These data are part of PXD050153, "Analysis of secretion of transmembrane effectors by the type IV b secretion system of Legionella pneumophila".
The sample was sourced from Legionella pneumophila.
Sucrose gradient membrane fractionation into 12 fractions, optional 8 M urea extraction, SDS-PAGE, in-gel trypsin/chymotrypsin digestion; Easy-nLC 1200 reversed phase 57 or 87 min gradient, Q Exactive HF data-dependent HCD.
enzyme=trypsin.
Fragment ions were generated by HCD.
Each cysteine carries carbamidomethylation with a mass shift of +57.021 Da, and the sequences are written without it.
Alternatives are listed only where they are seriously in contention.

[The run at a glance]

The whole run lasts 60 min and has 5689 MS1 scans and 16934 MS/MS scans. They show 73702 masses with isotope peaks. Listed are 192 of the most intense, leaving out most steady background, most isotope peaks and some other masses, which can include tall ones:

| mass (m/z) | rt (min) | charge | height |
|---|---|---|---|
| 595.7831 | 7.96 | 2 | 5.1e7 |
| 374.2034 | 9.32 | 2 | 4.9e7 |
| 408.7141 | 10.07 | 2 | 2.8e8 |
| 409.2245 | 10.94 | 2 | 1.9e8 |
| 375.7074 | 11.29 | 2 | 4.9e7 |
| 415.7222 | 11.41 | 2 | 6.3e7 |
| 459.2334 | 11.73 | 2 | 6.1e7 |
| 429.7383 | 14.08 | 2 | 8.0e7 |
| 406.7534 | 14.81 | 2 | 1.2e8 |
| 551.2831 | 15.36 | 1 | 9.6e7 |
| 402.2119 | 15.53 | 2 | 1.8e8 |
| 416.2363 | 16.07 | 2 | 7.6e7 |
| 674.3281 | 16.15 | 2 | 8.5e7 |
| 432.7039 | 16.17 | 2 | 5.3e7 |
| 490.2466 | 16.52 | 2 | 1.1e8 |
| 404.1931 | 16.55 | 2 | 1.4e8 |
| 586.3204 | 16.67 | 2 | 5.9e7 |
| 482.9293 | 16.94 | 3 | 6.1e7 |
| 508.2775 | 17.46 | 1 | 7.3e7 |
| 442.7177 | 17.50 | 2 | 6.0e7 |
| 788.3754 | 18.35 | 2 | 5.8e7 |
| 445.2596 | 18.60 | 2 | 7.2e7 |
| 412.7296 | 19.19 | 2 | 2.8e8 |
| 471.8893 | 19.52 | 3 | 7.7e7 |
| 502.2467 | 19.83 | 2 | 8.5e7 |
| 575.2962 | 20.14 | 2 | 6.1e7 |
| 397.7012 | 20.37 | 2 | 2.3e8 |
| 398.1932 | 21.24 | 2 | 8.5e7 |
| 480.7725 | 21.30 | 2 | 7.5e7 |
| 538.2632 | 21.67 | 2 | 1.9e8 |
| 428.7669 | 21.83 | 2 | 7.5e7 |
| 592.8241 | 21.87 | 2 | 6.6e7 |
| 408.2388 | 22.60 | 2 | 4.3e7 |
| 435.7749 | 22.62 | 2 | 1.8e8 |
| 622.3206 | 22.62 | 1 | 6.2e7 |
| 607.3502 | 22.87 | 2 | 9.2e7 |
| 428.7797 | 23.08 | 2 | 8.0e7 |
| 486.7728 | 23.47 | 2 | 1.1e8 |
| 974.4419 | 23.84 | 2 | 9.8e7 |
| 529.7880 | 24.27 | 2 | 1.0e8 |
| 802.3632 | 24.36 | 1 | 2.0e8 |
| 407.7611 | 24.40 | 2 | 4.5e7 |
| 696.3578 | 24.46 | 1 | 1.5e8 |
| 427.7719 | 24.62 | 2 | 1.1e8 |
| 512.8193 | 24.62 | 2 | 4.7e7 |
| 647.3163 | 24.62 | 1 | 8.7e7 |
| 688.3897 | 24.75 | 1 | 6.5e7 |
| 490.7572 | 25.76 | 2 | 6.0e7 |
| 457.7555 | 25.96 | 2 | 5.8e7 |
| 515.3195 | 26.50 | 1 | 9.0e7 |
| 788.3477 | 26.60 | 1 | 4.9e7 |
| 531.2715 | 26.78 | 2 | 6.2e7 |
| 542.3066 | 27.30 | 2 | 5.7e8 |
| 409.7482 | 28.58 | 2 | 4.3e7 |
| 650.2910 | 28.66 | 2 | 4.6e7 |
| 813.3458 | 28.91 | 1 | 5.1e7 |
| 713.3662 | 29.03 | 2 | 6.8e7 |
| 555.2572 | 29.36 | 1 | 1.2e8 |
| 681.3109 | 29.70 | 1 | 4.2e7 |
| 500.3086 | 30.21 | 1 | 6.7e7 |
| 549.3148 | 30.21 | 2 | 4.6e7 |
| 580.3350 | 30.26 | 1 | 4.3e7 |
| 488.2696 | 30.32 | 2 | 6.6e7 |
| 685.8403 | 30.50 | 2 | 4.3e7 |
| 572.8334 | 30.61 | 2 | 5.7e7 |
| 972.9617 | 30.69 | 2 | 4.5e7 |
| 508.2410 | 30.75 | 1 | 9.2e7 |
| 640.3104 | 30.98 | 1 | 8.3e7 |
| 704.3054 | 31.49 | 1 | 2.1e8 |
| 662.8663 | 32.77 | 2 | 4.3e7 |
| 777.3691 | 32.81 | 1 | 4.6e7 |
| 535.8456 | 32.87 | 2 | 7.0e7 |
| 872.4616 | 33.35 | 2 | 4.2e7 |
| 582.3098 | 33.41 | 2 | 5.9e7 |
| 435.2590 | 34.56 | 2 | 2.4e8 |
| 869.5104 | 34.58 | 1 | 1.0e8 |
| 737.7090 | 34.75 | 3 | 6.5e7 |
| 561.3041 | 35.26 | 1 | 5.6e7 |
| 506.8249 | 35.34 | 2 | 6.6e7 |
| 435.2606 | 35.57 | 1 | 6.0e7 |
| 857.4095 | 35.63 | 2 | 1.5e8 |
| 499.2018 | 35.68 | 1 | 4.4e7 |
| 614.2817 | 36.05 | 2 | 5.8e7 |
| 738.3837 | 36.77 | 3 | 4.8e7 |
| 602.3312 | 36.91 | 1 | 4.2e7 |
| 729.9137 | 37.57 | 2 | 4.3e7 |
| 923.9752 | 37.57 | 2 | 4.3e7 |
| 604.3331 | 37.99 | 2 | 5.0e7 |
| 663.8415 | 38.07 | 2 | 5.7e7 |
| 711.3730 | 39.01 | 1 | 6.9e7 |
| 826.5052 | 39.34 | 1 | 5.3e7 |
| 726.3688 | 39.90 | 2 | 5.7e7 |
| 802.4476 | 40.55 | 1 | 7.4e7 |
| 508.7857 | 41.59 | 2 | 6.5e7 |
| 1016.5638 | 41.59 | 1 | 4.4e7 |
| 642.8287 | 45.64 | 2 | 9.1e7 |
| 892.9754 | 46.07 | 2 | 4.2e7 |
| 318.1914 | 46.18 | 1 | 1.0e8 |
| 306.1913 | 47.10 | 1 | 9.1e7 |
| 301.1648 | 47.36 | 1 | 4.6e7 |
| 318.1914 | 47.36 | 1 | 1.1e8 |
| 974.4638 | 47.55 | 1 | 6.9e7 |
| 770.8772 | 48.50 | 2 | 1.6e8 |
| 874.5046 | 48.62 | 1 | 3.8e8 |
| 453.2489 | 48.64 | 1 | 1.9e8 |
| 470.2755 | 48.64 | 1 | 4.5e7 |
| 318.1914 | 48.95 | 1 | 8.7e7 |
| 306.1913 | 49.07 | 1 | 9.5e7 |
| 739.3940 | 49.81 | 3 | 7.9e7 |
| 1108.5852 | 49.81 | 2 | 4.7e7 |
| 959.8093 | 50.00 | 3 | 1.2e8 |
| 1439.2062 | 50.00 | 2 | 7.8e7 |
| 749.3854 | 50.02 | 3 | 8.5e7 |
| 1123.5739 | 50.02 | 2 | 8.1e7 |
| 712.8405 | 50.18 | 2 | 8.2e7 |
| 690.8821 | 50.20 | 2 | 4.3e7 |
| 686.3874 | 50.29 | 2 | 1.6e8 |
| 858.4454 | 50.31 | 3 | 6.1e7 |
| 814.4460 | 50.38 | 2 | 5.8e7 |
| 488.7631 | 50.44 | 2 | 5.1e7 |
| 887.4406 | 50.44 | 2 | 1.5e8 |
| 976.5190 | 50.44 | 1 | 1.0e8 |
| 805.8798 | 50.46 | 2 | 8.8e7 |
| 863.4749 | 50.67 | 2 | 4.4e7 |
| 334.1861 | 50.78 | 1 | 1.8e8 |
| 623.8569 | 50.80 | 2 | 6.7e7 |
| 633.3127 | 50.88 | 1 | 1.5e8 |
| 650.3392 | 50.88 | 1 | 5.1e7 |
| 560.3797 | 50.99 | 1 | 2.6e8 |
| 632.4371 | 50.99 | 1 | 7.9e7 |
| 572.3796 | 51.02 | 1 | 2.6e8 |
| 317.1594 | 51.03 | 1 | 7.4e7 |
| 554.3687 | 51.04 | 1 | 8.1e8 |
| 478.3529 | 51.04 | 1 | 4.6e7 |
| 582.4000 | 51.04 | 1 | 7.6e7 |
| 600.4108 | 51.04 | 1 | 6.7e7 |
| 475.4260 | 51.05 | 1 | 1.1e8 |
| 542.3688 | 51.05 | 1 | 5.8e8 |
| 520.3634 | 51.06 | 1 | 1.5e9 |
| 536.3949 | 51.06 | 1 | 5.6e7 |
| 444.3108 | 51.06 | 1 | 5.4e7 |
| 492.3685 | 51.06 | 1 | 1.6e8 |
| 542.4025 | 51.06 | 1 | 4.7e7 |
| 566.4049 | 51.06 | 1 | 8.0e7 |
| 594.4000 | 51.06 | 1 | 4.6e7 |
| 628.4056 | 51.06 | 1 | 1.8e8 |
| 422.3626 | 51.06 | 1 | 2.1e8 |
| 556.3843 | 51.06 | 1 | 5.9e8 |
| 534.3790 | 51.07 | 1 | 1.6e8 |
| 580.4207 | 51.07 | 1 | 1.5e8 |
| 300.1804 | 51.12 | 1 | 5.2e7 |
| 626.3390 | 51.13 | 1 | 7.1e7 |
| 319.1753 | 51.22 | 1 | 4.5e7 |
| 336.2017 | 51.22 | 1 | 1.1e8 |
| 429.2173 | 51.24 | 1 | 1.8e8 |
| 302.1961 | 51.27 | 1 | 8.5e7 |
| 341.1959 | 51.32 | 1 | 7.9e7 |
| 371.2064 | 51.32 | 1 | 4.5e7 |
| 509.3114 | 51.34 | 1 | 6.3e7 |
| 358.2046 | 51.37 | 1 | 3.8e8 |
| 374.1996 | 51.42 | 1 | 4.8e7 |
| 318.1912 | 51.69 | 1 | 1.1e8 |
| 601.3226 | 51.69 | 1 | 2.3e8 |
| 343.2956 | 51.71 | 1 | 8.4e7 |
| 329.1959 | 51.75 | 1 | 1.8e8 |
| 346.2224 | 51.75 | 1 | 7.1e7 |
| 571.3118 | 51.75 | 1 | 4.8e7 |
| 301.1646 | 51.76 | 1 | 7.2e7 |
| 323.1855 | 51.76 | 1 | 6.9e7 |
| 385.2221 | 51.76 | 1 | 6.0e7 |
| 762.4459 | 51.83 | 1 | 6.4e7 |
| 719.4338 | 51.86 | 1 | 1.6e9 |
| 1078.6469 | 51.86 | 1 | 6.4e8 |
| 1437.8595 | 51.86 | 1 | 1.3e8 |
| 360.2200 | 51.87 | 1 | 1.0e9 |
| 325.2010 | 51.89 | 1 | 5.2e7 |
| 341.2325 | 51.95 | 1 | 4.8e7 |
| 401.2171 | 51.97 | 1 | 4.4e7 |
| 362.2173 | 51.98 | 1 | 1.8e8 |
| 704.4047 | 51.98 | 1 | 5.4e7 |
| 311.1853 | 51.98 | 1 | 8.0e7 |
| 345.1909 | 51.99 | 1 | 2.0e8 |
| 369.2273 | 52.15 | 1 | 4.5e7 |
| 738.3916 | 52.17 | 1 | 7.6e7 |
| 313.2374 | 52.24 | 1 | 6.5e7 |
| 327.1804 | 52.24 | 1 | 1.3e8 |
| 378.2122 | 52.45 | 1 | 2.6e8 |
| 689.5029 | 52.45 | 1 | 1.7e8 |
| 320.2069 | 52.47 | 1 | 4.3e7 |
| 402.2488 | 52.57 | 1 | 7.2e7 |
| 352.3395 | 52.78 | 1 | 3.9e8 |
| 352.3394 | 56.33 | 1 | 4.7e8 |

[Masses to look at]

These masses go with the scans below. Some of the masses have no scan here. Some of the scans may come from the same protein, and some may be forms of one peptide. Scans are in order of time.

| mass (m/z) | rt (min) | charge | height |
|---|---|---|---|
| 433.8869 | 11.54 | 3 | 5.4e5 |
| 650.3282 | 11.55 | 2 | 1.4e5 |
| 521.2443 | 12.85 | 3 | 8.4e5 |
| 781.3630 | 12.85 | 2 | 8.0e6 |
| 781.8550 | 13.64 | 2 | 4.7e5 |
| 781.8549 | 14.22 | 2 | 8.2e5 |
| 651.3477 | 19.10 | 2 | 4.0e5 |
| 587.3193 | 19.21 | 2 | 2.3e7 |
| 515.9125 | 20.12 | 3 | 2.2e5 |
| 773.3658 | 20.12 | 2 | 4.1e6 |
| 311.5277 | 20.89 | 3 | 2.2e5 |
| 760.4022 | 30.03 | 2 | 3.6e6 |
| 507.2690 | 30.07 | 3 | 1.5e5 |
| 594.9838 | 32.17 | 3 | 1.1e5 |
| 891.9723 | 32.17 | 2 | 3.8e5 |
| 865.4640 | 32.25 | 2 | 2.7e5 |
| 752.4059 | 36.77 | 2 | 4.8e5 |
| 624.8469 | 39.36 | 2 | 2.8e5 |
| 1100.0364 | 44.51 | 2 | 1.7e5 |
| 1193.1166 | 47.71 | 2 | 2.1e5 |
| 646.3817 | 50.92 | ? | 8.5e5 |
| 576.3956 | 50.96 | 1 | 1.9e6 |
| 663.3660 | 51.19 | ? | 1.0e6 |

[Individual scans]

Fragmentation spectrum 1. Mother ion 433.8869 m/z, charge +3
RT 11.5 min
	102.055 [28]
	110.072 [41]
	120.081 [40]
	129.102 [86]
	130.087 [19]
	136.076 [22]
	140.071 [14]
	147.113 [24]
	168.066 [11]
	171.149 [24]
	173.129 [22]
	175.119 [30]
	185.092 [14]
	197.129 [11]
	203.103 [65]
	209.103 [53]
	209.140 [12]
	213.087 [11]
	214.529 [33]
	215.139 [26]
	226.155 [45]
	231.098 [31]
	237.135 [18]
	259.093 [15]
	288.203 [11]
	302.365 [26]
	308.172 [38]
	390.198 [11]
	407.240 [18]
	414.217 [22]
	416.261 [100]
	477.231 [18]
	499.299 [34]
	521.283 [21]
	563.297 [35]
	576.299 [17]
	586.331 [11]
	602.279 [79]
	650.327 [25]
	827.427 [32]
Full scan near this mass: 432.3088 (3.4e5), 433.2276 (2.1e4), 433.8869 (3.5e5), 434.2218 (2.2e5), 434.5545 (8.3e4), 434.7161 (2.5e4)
Proposed sequence: AHVVNESM(+15.99)GALR
Assignment confidence: very strong
What each peak is:
Imm-E 102.055
Imm-H 110.072
y1 175.119
b2 209.103
y2 288.203
b3 308.172
b4 407.240
y4 416.261
y5-64 499.299
b5 521.283
y5 563.297
y6-64 586.331
b6 650.327

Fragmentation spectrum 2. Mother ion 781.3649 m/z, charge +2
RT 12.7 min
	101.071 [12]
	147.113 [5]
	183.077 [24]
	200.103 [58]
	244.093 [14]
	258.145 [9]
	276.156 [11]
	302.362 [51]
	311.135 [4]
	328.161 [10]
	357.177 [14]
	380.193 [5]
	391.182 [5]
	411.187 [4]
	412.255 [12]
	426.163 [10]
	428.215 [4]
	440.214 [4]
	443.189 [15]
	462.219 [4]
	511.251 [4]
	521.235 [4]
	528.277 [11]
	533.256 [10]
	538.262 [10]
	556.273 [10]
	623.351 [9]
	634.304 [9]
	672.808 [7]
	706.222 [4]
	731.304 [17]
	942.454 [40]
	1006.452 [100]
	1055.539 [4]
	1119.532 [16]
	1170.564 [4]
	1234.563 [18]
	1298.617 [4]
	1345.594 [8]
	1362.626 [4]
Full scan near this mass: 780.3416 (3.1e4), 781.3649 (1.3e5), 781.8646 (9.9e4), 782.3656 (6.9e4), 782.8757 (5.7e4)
Proposed sequence: AQQDLPQM(+15.99)TAADEK
Assignment confidence: very strong
What each peak is:
Imm-Q 101.071
y1 147.113
b2-17 183.077
b2 200.103
int QD 244.093
y2-18 258.145
y2 276.156
b3-17 311.135
b3 328.161
int QDL 357.177
y3 391.182
b4-17 426.163
b4 443.189
y4 462.219
a5 528.277
y5 533.256
b5-18 538.262
b5 556.273
y6 634.304
y12-18^2 672.808
y9-64 942.454
y9 1006.452
y10-64 1055.539
y10 1119.532
y11-64 1170.564
y11 1234.563
y12-64 1298.617
y12-17 1345.594
y12 1362.626

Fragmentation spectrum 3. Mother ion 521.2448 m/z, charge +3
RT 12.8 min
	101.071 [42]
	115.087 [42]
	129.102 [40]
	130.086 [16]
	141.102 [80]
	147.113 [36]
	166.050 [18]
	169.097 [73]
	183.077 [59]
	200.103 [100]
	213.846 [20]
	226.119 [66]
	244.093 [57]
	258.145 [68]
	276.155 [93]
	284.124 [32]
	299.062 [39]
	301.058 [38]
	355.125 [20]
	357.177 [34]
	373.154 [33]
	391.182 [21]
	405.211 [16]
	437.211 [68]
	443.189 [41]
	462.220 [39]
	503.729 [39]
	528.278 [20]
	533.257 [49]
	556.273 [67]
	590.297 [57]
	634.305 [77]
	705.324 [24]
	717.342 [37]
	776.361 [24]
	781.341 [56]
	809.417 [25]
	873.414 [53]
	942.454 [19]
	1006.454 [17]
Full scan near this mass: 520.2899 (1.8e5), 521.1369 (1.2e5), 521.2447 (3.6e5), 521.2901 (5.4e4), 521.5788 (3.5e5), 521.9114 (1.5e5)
Same neutral mass as scan 2, in a different charge state and at about the same time. Recurring here: that scan's b5, y1, y2, y3, y4, y5, y6 and y9.
Proposed sequence: AQQDLPQM(+15.99)TAADEK
Assignment confidence: very strong
What each peak is:
Imm-Q 101.071
y1-18 129.102
y1-17 130.086
y1 147.113
b2-17 183.077
b2 200.103
int PQ 226.119
int QD 244.093
y2-18 258.145
y2 276.155
int QDL 357.177
int PQM(+15.99) 373.154
y3 391.182
b4 443.189
y4 462.220
y9^2 503.729
a5 528.278
y5 533.257
b5 556.273
y6 634.305
y7-64 717.342
y7 781.341
y9-64 942.454
y9 1006.454

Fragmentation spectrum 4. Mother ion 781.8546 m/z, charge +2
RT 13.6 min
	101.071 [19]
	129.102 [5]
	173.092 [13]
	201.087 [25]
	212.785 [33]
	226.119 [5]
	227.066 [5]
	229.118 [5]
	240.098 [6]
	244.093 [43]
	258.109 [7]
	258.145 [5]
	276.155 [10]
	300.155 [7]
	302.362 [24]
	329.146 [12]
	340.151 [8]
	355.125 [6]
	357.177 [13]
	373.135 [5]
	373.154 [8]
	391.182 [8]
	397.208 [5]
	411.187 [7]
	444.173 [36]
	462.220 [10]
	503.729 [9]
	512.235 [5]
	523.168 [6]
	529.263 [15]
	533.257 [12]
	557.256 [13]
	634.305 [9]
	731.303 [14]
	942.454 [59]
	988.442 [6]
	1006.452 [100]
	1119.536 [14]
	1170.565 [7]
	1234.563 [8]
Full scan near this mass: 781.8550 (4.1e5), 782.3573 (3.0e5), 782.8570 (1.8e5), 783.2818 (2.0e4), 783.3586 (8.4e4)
Against scan 2, the neutral mass is about 0.98 Da heavier. Recurring here: scan 2's y2, y3, y4, y5, y6, y9, y10 and y11. Moved by the same mass: that scan's b2 to 201.087, b3 to 329.146, b4 to 444.173, b5 to 557.256.
Proposed sequence: AQ(+0.98)QDLPQM(+15.99)TAADEK
Assignment confidence: very strong
What each peak is:
Imm-Q 101.071
y1-18 129.102
a2 173.092
b2 201.087
int PQ 226.119
int DL 229.118
int QD 244.093
int Q(+0.98)Q 258.109
y2-18 258.145
y2 276.155
b3 329.146
int QDL 357.177
int Q(+0.98)QD 373.135
int PQM(+15.99) 373.154
y3 391.182
b4 444.173
y4 462.220
y9^2 503.729
a5 529.263
y5 533.257
b5 557.256
y6 634.305
y9-64 942.454
y9-18 988.442
y9 1006.452
y10 1119.536
y11-64 1170.565
y11 1234.563

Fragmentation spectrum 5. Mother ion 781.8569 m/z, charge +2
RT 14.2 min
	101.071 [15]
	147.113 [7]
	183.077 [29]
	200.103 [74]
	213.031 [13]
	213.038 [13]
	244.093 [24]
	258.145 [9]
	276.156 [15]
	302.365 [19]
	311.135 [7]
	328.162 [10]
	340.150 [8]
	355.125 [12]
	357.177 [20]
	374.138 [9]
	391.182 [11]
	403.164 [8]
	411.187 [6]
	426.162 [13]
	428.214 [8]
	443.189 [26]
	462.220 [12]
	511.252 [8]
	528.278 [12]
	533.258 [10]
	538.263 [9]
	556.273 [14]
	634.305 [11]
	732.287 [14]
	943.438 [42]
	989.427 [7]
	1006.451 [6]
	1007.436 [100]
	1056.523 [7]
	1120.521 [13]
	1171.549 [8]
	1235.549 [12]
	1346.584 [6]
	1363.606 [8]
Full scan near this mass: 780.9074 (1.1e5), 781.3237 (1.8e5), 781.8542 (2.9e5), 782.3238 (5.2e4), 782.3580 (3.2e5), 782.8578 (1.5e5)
The same precursor as scan 4. A modification may sit on another residue here, which would move the fragments between the two sites. The peaks in common include scan 4's y2, y3, y4, y5 and y6.
Proposed sequence: AQQDLPQ(+0.98)M(+15.99)TAADEK
Assignment confidence: very strong
What each peak is:
Imm-Q 101.071
y1 147.113
b2-17 183.077
b2 200.103
int QD 244.093
y2-18 258.145
y2 276.156
b3-17 311.135
b3 328.162
int QDL 357.177
int PQ(+0.98)M(+15.99) 374.138
y3 391.182
b4-17 426.162
b4 443.189
y4 462.220
a5 528.278
y5 533.258
b5-18 538.263
b5 556.273
y6 634.305
y9-64 943.438
y9-18 989.427
y9 1007.436
y10-64 1056.523
y10 1120.521
y11-64 1171.549
y11 1235.549
y12-17 1346.584
y12 1363.606

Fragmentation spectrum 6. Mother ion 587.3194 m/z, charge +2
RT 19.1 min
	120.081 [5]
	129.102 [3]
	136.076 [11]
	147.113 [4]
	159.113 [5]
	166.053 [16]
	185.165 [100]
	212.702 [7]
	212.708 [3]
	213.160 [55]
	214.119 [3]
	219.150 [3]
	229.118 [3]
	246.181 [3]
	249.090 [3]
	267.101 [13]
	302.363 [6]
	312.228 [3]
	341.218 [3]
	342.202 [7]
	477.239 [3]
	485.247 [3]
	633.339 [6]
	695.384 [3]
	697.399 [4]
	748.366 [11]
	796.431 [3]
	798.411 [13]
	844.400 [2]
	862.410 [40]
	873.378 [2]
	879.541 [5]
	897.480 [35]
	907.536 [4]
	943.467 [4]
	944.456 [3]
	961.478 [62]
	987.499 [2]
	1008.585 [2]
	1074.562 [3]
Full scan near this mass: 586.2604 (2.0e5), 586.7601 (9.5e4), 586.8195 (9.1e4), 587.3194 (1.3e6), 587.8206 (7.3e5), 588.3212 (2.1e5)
Proposed sequence: VIVNDRPITM(+15.99)
Assignment confidence: very strong
What each peak is:
y1 166.053
a2 185.165
b2 213.160
int VN 214.119
y2-18 249.090
y2 267.101
b3 312.228
y4 477.239
int VNDR 485.247
y5 633.339
b6 697.399
y6 748.366
y7-64 798.411
y7-18 844.400
y7 862.410
a8 879.541
y8-64 897.480
b8 907.536
y8-18 943.467
y8-17 944.456
y8 961.478
b9 1008.585
y9 1074.562

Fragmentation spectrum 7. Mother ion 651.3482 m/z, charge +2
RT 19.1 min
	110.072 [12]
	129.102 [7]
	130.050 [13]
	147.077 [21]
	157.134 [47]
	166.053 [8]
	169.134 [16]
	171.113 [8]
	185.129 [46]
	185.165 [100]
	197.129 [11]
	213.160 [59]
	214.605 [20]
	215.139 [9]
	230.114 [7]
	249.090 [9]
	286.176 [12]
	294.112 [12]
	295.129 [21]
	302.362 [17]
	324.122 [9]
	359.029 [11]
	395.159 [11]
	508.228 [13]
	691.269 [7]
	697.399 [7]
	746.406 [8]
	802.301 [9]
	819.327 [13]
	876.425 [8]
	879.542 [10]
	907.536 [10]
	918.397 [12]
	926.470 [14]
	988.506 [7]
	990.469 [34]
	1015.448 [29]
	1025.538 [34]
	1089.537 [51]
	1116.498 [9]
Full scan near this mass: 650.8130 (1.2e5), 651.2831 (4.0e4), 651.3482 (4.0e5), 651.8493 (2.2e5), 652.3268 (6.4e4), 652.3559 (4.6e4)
Compared with scan 6, the neutral mass is about 128.06 Da heavier. Recurring here: scan 6's b2, b6 and b8. Moved by the same mass: scan 6's y1 to 294.112 (y2 here), y2 to 395.159 (y3 here), y6 to 876.425 (y7 here), y7 to 990.469 (y8 here), y8 to 1089.537 (y9 here).
Proposed sequence: VIVNDRPITM(+15.99)Q
Assignment confidence: very strong
What each peak is:
y1-17 130.050
y1 147.077
a2 185.165
int IT-18 197.129
b2 213.160
int IT 215.139
y2-64 230.114
int TM(+15.99) 249.090
y2 294.112
y3 395.159
b6 697.399
y7 876.425
a8 879.542
b8 907.536
y8-64 926.470
y8 990.469
y9-64 1025.538
y9 1089.537

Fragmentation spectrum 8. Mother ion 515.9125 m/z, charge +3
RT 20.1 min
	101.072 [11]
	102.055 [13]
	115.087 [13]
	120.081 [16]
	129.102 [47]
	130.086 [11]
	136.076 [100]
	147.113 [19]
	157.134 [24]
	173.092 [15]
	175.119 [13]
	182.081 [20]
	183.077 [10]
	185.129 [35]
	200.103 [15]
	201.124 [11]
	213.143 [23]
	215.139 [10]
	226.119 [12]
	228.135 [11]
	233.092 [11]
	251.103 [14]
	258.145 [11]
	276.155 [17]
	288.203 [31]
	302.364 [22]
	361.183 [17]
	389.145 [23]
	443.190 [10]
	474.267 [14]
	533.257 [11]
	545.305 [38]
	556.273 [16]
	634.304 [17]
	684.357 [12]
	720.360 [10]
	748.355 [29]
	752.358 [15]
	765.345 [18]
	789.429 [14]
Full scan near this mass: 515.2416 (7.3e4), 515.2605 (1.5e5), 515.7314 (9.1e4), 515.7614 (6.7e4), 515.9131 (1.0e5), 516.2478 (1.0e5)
Compared with scan 3, the neutral mass is about 16.00 Da lighter. The peaks in common include that scan's b2, b4, b5, y1, y2, y5 and y6. Shifted by that mass: that scan's y7 to 765.345.
Proposed sequence: AQQDLPQMTAADEK
Assignment confidence: very strong
What each peak is:
Imm-Q 101.072
Imm-E 102.055
y1-18 129.102
y1-17 130.086
y1 147.113
b2-17 183.077
b2 200.103
y2-18 258.145
y2 276.155
b4 443.190
y5 533.257
b5 556.273
y6 634.304
y7 765.345

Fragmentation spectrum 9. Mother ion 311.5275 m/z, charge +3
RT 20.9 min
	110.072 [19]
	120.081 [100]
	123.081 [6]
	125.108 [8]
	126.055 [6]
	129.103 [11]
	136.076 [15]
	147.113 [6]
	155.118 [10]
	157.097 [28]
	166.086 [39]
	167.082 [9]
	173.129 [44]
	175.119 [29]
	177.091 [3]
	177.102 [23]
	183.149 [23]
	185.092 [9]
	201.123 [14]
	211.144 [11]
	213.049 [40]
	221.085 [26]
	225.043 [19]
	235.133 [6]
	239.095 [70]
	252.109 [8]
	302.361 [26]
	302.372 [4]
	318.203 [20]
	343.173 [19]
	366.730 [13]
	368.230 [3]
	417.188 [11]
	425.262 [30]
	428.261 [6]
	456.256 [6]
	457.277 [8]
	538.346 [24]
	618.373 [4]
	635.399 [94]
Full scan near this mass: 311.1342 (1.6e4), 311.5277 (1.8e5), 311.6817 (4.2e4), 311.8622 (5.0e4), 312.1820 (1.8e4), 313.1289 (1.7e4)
Proposed sequence: LSPPILHR
Assignment confidence: weak
Alternative assignments: LSPPIIHR [weak]
I/L variants: identical fragment masses.
What each peak is for the first candidate:
Imm-H 110.072
a2 173.129
y1 175.119
b2 201.123
y5^2 318.203
y6^2 366.730
y3 425.262
y4 538.346
y5-17 618.373
y5 635.399

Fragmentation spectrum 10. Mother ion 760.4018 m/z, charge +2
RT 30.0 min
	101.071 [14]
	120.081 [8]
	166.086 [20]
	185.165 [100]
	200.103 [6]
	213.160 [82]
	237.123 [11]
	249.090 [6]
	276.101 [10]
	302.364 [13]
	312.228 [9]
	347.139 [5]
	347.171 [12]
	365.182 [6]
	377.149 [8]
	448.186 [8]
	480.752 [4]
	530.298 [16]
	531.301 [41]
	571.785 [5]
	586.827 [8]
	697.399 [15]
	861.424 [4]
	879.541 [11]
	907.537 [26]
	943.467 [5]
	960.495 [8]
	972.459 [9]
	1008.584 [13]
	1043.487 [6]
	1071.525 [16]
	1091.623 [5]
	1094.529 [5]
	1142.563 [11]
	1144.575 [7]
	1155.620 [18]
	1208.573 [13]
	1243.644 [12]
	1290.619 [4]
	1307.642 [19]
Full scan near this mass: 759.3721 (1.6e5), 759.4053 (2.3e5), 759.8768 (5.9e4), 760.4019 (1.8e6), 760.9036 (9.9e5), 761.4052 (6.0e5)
Against scan 7, this peptide measures about 218.11 Da heavier. Recurring here: that scan's b2, b6 and b8. Shifted by that mass: scan 7's y1 to 365.182 (y3 here), y7 to 1094.529 (y9 here), y8 to 1208.573 (y10 here), y9 to 1307.642 (y11 here).
Proposed sequence: VIVNDRPITM(+15.99)QAF
Assignment confidence: very strong
What each peak is:
Imm-Q 101.071
Imm-F 120.081
y1 166.086
a2 185.165
int QA 200.103
b2 213.160
y2 237.123
int TM(+15.99) 249.090
int M(+15.99)Q 276.101
b3 312.228
int M(+15.99)QA 347.139
y3-18 347.171
y3 365.182
int TM(+15.99)Q 377.149
int TM(+15.99)QA 448.186
b6 697.399
a8 879.541
b8 907.537
b9 1008.584
b10-64 1091.623
y9 1094.529
y10-64 1144.575
b10 1155.620
y10 1208.573
y11-64 1243.644
y11-17 1290.619
y11 1307.642

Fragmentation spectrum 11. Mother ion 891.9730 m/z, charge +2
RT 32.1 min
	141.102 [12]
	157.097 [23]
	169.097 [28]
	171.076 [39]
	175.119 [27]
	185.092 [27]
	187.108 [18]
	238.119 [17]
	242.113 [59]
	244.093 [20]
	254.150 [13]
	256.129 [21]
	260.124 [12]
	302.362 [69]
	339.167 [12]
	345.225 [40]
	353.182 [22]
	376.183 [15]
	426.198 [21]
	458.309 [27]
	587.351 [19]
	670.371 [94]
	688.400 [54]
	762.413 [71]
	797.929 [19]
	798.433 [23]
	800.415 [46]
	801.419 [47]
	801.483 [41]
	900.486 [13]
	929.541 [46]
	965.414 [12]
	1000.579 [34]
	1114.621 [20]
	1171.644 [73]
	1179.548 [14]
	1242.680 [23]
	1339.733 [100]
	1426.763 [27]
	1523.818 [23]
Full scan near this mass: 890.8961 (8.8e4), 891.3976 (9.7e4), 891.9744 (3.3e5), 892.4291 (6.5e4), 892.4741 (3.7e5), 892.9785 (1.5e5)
Proposed sequence: TSAPSPAGNAQLTELGIR
Assignment confidence: very strong
What each peak is:
int AP-28 141.102
int PS-28 157.097
int AP 169.097
b2-18 171.076
y1 175.119
int PS 185.092
int SAP-18 238.119
b3-18 242.113
int SAP 256.129
b3 260.124
b4-18 339.167
y3 345.225
int APSP 353.182
b5-18 426.198
y4 458.309
y5 587.351
y13^2 670.371
y6 688.400
y15^2 762.413
y16^2 797.929
y16^2 isotope 798.433
y7 801.483
y8 929.541
y9 1000.579
y10 1114.621
y11 1171.644
y12 1242.680
y13 1339.733
y14 1426.763
y15 1523.818

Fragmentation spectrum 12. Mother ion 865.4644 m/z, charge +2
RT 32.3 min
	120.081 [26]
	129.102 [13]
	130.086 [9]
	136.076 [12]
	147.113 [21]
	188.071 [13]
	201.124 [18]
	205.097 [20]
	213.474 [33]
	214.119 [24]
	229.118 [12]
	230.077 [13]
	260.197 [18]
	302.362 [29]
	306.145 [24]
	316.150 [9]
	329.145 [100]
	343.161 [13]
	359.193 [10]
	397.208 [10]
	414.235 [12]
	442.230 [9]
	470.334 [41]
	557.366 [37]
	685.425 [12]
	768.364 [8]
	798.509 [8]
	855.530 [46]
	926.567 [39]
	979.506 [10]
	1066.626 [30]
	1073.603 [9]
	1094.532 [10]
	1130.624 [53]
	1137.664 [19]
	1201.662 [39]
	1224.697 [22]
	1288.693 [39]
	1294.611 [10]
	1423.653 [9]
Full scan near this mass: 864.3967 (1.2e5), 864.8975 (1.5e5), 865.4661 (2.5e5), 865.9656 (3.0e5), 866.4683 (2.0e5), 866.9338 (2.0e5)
Proposed sequence: VNDLSAGM(+15.99)AGLQSPILK
Assignment confidence: very strong
What each peak is:
y1-18 129.102
y1-17 130.086
y1 147.113
int LS 201.124
b2 214.119
int DL 229.118
int ND 230.077
y2 260.197
int DLS 316.150
b3 329.145
int NDL 343.161
a4 414.235
b4 442.230
y4 470.334
y5 557.366
y6 685.425
y7 798.509
y8 855.530
y9 926.567
y11-64 1066.626
y10 1073.603
y11 1130.624
y12-64 1137.664
y12 1201.662
y13-64 1224.697
y13 1288.693

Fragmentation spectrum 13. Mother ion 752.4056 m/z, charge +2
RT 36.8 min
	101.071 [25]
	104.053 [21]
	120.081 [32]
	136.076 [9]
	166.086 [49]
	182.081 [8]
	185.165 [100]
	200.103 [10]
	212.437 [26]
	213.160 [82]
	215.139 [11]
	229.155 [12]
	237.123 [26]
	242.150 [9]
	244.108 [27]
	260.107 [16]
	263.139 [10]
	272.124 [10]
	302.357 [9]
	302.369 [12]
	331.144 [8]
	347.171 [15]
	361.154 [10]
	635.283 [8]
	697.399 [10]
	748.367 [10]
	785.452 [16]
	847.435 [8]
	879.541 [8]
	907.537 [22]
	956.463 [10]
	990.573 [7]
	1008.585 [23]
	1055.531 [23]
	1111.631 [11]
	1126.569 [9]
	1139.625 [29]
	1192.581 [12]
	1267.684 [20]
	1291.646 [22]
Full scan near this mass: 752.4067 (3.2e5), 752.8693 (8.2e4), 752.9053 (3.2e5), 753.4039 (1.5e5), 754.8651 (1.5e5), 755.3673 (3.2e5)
Against scan 10, the neutral mass is about 15.99 Da lighter. The peaks in common include that scan's b2, b6, b8, b9, y1 and y2. Shifted by that mass: scan 10's b10 to 1139.625, y10 to 1192.581, y11 to 1291.646.
Proposed sequence: VIVNDRPITMQAF
Assignment confidence: very strong
What each peak is:
Imm-Q 101.071
Imm-M 104.053
Imm-F 120.081
y1 166.086
a2 185.165
int QA 200.103
b2 213.160
int IT 215.139
y2 237.123
int MQ 260.107
int MQA 331.144
y3-18 347.171
int TMQ 361.154
b6 697.399
a8 879.541
b8 907.537
b9-18 990.573
b9 1008.585
a10 1111.631
b10 1139.625
y10 1192.581
b11 1267.684
y11 1291.646

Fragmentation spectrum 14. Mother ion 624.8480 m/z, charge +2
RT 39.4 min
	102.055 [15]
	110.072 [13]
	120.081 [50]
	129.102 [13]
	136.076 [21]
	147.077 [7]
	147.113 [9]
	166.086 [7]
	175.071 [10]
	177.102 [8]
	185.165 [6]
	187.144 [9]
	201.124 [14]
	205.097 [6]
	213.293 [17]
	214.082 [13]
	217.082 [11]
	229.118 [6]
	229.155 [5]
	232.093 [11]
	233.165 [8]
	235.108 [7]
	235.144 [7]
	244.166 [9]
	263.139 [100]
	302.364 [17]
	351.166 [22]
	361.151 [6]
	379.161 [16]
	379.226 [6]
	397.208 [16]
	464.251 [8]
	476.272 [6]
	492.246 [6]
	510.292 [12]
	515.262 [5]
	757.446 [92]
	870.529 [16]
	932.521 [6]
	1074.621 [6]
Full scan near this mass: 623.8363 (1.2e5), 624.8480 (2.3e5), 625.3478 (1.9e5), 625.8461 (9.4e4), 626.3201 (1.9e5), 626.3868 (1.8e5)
Proposed sequence: SSGFLPAIDITK
Assignment confidence: very strong
What each peak is:
Imm-F 120.081
y1-18 129.102
a2 147.077
y1 147.113
b2 175.071
int GF-28 177.102
int ID-28 201.124
int GF 205.097
b3-18 214.082
int ID 229.118
b3 232.093
a4 351.166
b4-18 361.151
b4 379.161
y7^2 379.226
int PAID 397.208
a5 464.251
y4 476.272
b5 492.246
int PAIDI 510.292
y7 757.446
y8 870.529
y10 1074.621

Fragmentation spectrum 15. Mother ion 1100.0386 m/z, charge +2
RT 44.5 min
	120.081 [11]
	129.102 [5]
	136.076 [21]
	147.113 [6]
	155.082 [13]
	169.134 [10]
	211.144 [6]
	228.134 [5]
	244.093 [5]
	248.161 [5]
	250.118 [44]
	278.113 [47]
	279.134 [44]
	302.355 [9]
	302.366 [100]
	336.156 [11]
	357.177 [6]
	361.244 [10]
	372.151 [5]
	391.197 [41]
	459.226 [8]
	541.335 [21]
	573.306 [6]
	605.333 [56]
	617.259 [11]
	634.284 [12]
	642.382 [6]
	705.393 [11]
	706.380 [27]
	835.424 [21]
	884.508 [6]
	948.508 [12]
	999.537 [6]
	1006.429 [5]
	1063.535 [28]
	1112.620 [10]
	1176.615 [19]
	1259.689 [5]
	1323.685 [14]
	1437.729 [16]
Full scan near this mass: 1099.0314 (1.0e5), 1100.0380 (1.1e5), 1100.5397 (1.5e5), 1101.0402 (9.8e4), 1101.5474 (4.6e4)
Proposed sequence: NYLNEQNFLDIETPM(+15.99)LTK
Assignment confidence: very strong
What each peak is:
Imm-F 120.081
y1-18 129.102
Imm-Y 136.076
y1 147.113
int LN 228.134
int NE 244.093
y2 248.161
a2 250.118
b2 278.113
int LNE 357.177
y3 361.244
int NEQ 372.151
b3 391.197
int TPM(+15.99)L 459.226
y5-64 541.335
y5 605.333
b5-17 617.259
b5 634.284
y6-64 642.382
y6 706.380
y7 835.424
y8-64 884.508
y8 948.508
y9-64 999.537
b8-17 1006.429
y9 1063.535
y10-64 1112.620
y10 1176.615
y11-64 1259.689
y11 1323.685
y12 1437.729

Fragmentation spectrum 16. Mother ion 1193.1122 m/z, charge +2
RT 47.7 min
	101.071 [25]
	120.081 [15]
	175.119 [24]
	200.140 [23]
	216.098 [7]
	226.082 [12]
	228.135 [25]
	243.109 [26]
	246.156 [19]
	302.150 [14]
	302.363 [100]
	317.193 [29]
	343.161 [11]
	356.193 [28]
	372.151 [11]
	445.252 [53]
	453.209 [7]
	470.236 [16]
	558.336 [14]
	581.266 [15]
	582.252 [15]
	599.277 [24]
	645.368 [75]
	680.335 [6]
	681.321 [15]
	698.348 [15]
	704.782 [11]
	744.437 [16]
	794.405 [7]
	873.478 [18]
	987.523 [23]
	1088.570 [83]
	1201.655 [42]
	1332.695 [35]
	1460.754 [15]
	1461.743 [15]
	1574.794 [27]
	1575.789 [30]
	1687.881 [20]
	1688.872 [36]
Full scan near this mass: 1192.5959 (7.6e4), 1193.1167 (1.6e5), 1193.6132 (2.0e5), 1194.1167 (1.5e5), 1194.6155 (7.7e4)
Proposed sequence: NLQNQ(+0.98)VLNQMITNEVSIQAAR
Assignment confidence: very strong
What each peak is:
Imm-Q 101.071
y1 175.119
a2 200.140
int TN 216.098
b2 228.135
int QN 243.109
y2 246.156
y3 317.193
int NQ(+0.98)V 343.161
b3 356.193
int QNQ(+0.98) 372.151
y4 445.252
b4-17 453.209
b4 470.236
y5 558.336
b5-18 581.266
b5-17 582.252
b5 599.277
y6 645.368
b6-18 680.335
b6-17 681.321
b6 698.348
y7 744.437
b7-17 794.405
y8 873.478
y9 987.523
y10 1088.570
y11 1201.655
y12 1332.695
y13 1460.754
y14 1574.794
y14 isotope 1575.789
y15 1687.881
y15 isotope 1688.872

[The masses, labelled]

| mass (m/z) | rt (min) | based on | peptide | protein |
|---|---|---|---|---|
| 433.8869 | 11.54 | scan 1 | AHVVNESM(+15.99)GALR | aspS |
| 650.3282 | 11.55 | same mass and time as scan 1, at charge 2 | AHVVNESM(+15.99)GALR | aspS |
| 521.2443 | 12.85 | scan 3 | AQQDLPQM(+15.99)TAADEK | Periplasmic chaperone PpiD (A0AAN5PJ34) |
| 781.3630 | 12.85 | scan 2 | AQQDLPQM(+15.99)TAADEK | Periplasmic chaperone PpiD (A0AAN5PJ34) |
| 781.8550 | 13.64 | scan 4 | AQ(+0.98)QDLPQM(+15.99)TAADEK | Periplasmic chaperone PpiD (A0AAN5PJ34) |
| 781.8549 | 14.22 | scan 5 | AQQDLPQ(+0.98)M(+15.99)TAADEK | Periplasmic chaperone PpiD (A0AAN5PJ34) |
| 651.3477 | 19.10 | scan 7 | VIVNDRPITM(+15.99)Q | Periplasmic chaperone PpiD (A0AAN5PJ34) |
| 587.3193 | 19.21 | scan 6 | VIVNDRPITM(+15.99) | Periplasmic chaperone PpiD (A0AAN5PJ34) |
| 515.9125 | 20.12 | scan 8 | AQQDLPQMTAADEK | Periplasmic chaperone PpiD (A0AAN5PJ34) |
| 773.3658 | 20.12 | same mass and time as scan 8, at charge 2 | AQQDLPQMTAADEK | Periplasmic chaperone PpiD (A0AAN5PJ34) |
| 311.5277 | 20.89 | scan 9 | LSPPILHR (I or L uncertain) | atpA1 |
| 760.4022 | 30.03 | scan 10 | VIVNDRPITM(+15.99)QAF | Periplasmic chaperone PpiD (A0AAN5PJ34) |
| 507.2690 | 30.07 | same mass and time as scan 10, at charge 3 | VIVNDRPITM(+15.99)QAF | Periplasmic chaperone PpiD (A0AAN5PJ34) |
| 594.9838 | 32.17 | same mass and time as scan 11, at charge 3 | TSAPSPAGNAQLTELGIR | aspS |
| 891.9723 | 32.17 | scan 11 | TSAPSPAGNAQLTELGIR | aspS |
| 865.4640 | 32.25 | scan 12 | VNDLSAGM(+15.99)AGLQSPILK | aspS |
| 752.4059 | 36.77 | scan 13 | VIVNDRPITMQAF | Periplasmic chaperone PpiD (A0AAN5PJ34) |
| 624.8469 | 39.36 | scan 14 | SSGFLPAIDITK | atpA1 |
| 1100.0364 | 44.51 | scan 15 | NYLNEQNFLDIETPM(+15.99)LTK | aspS |
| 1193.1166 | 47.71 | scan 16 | NLQNQ(+0.98)VLNQMITNEVSIQAAR | Periplasmic chaperone PpiD (A0AAN5PJ34) |
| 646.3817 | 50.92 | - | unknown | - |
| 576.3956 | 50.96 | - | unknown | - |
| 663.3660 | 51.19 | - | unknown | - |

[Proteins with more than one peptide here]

- Scans 1, 11, 12 and 15: 4 peptides of Aspartate--tRNA(Asp/Asn) ligase (aspS, Q5ZVG2). These scans cover residues 152-169, 357-373, 402-413 and 568-585 of its 593 residues.
- Scans 2, 3, 4, 5, 6, 7, 8, 10, 13 and 16: 5 peptides of Periplasmic chaperone PpiD (JBJ86_07665, A0AAN5PJ34). These scans cover residues 44-56 and 65-99 of its 624 residues.
- Scans 9 and 14: 2 peptides of ATP synthase subunit alpha 1 (atpA1, Q5ZWN7). These scans cover residues 134-141 and 352-363 of its 490 residues.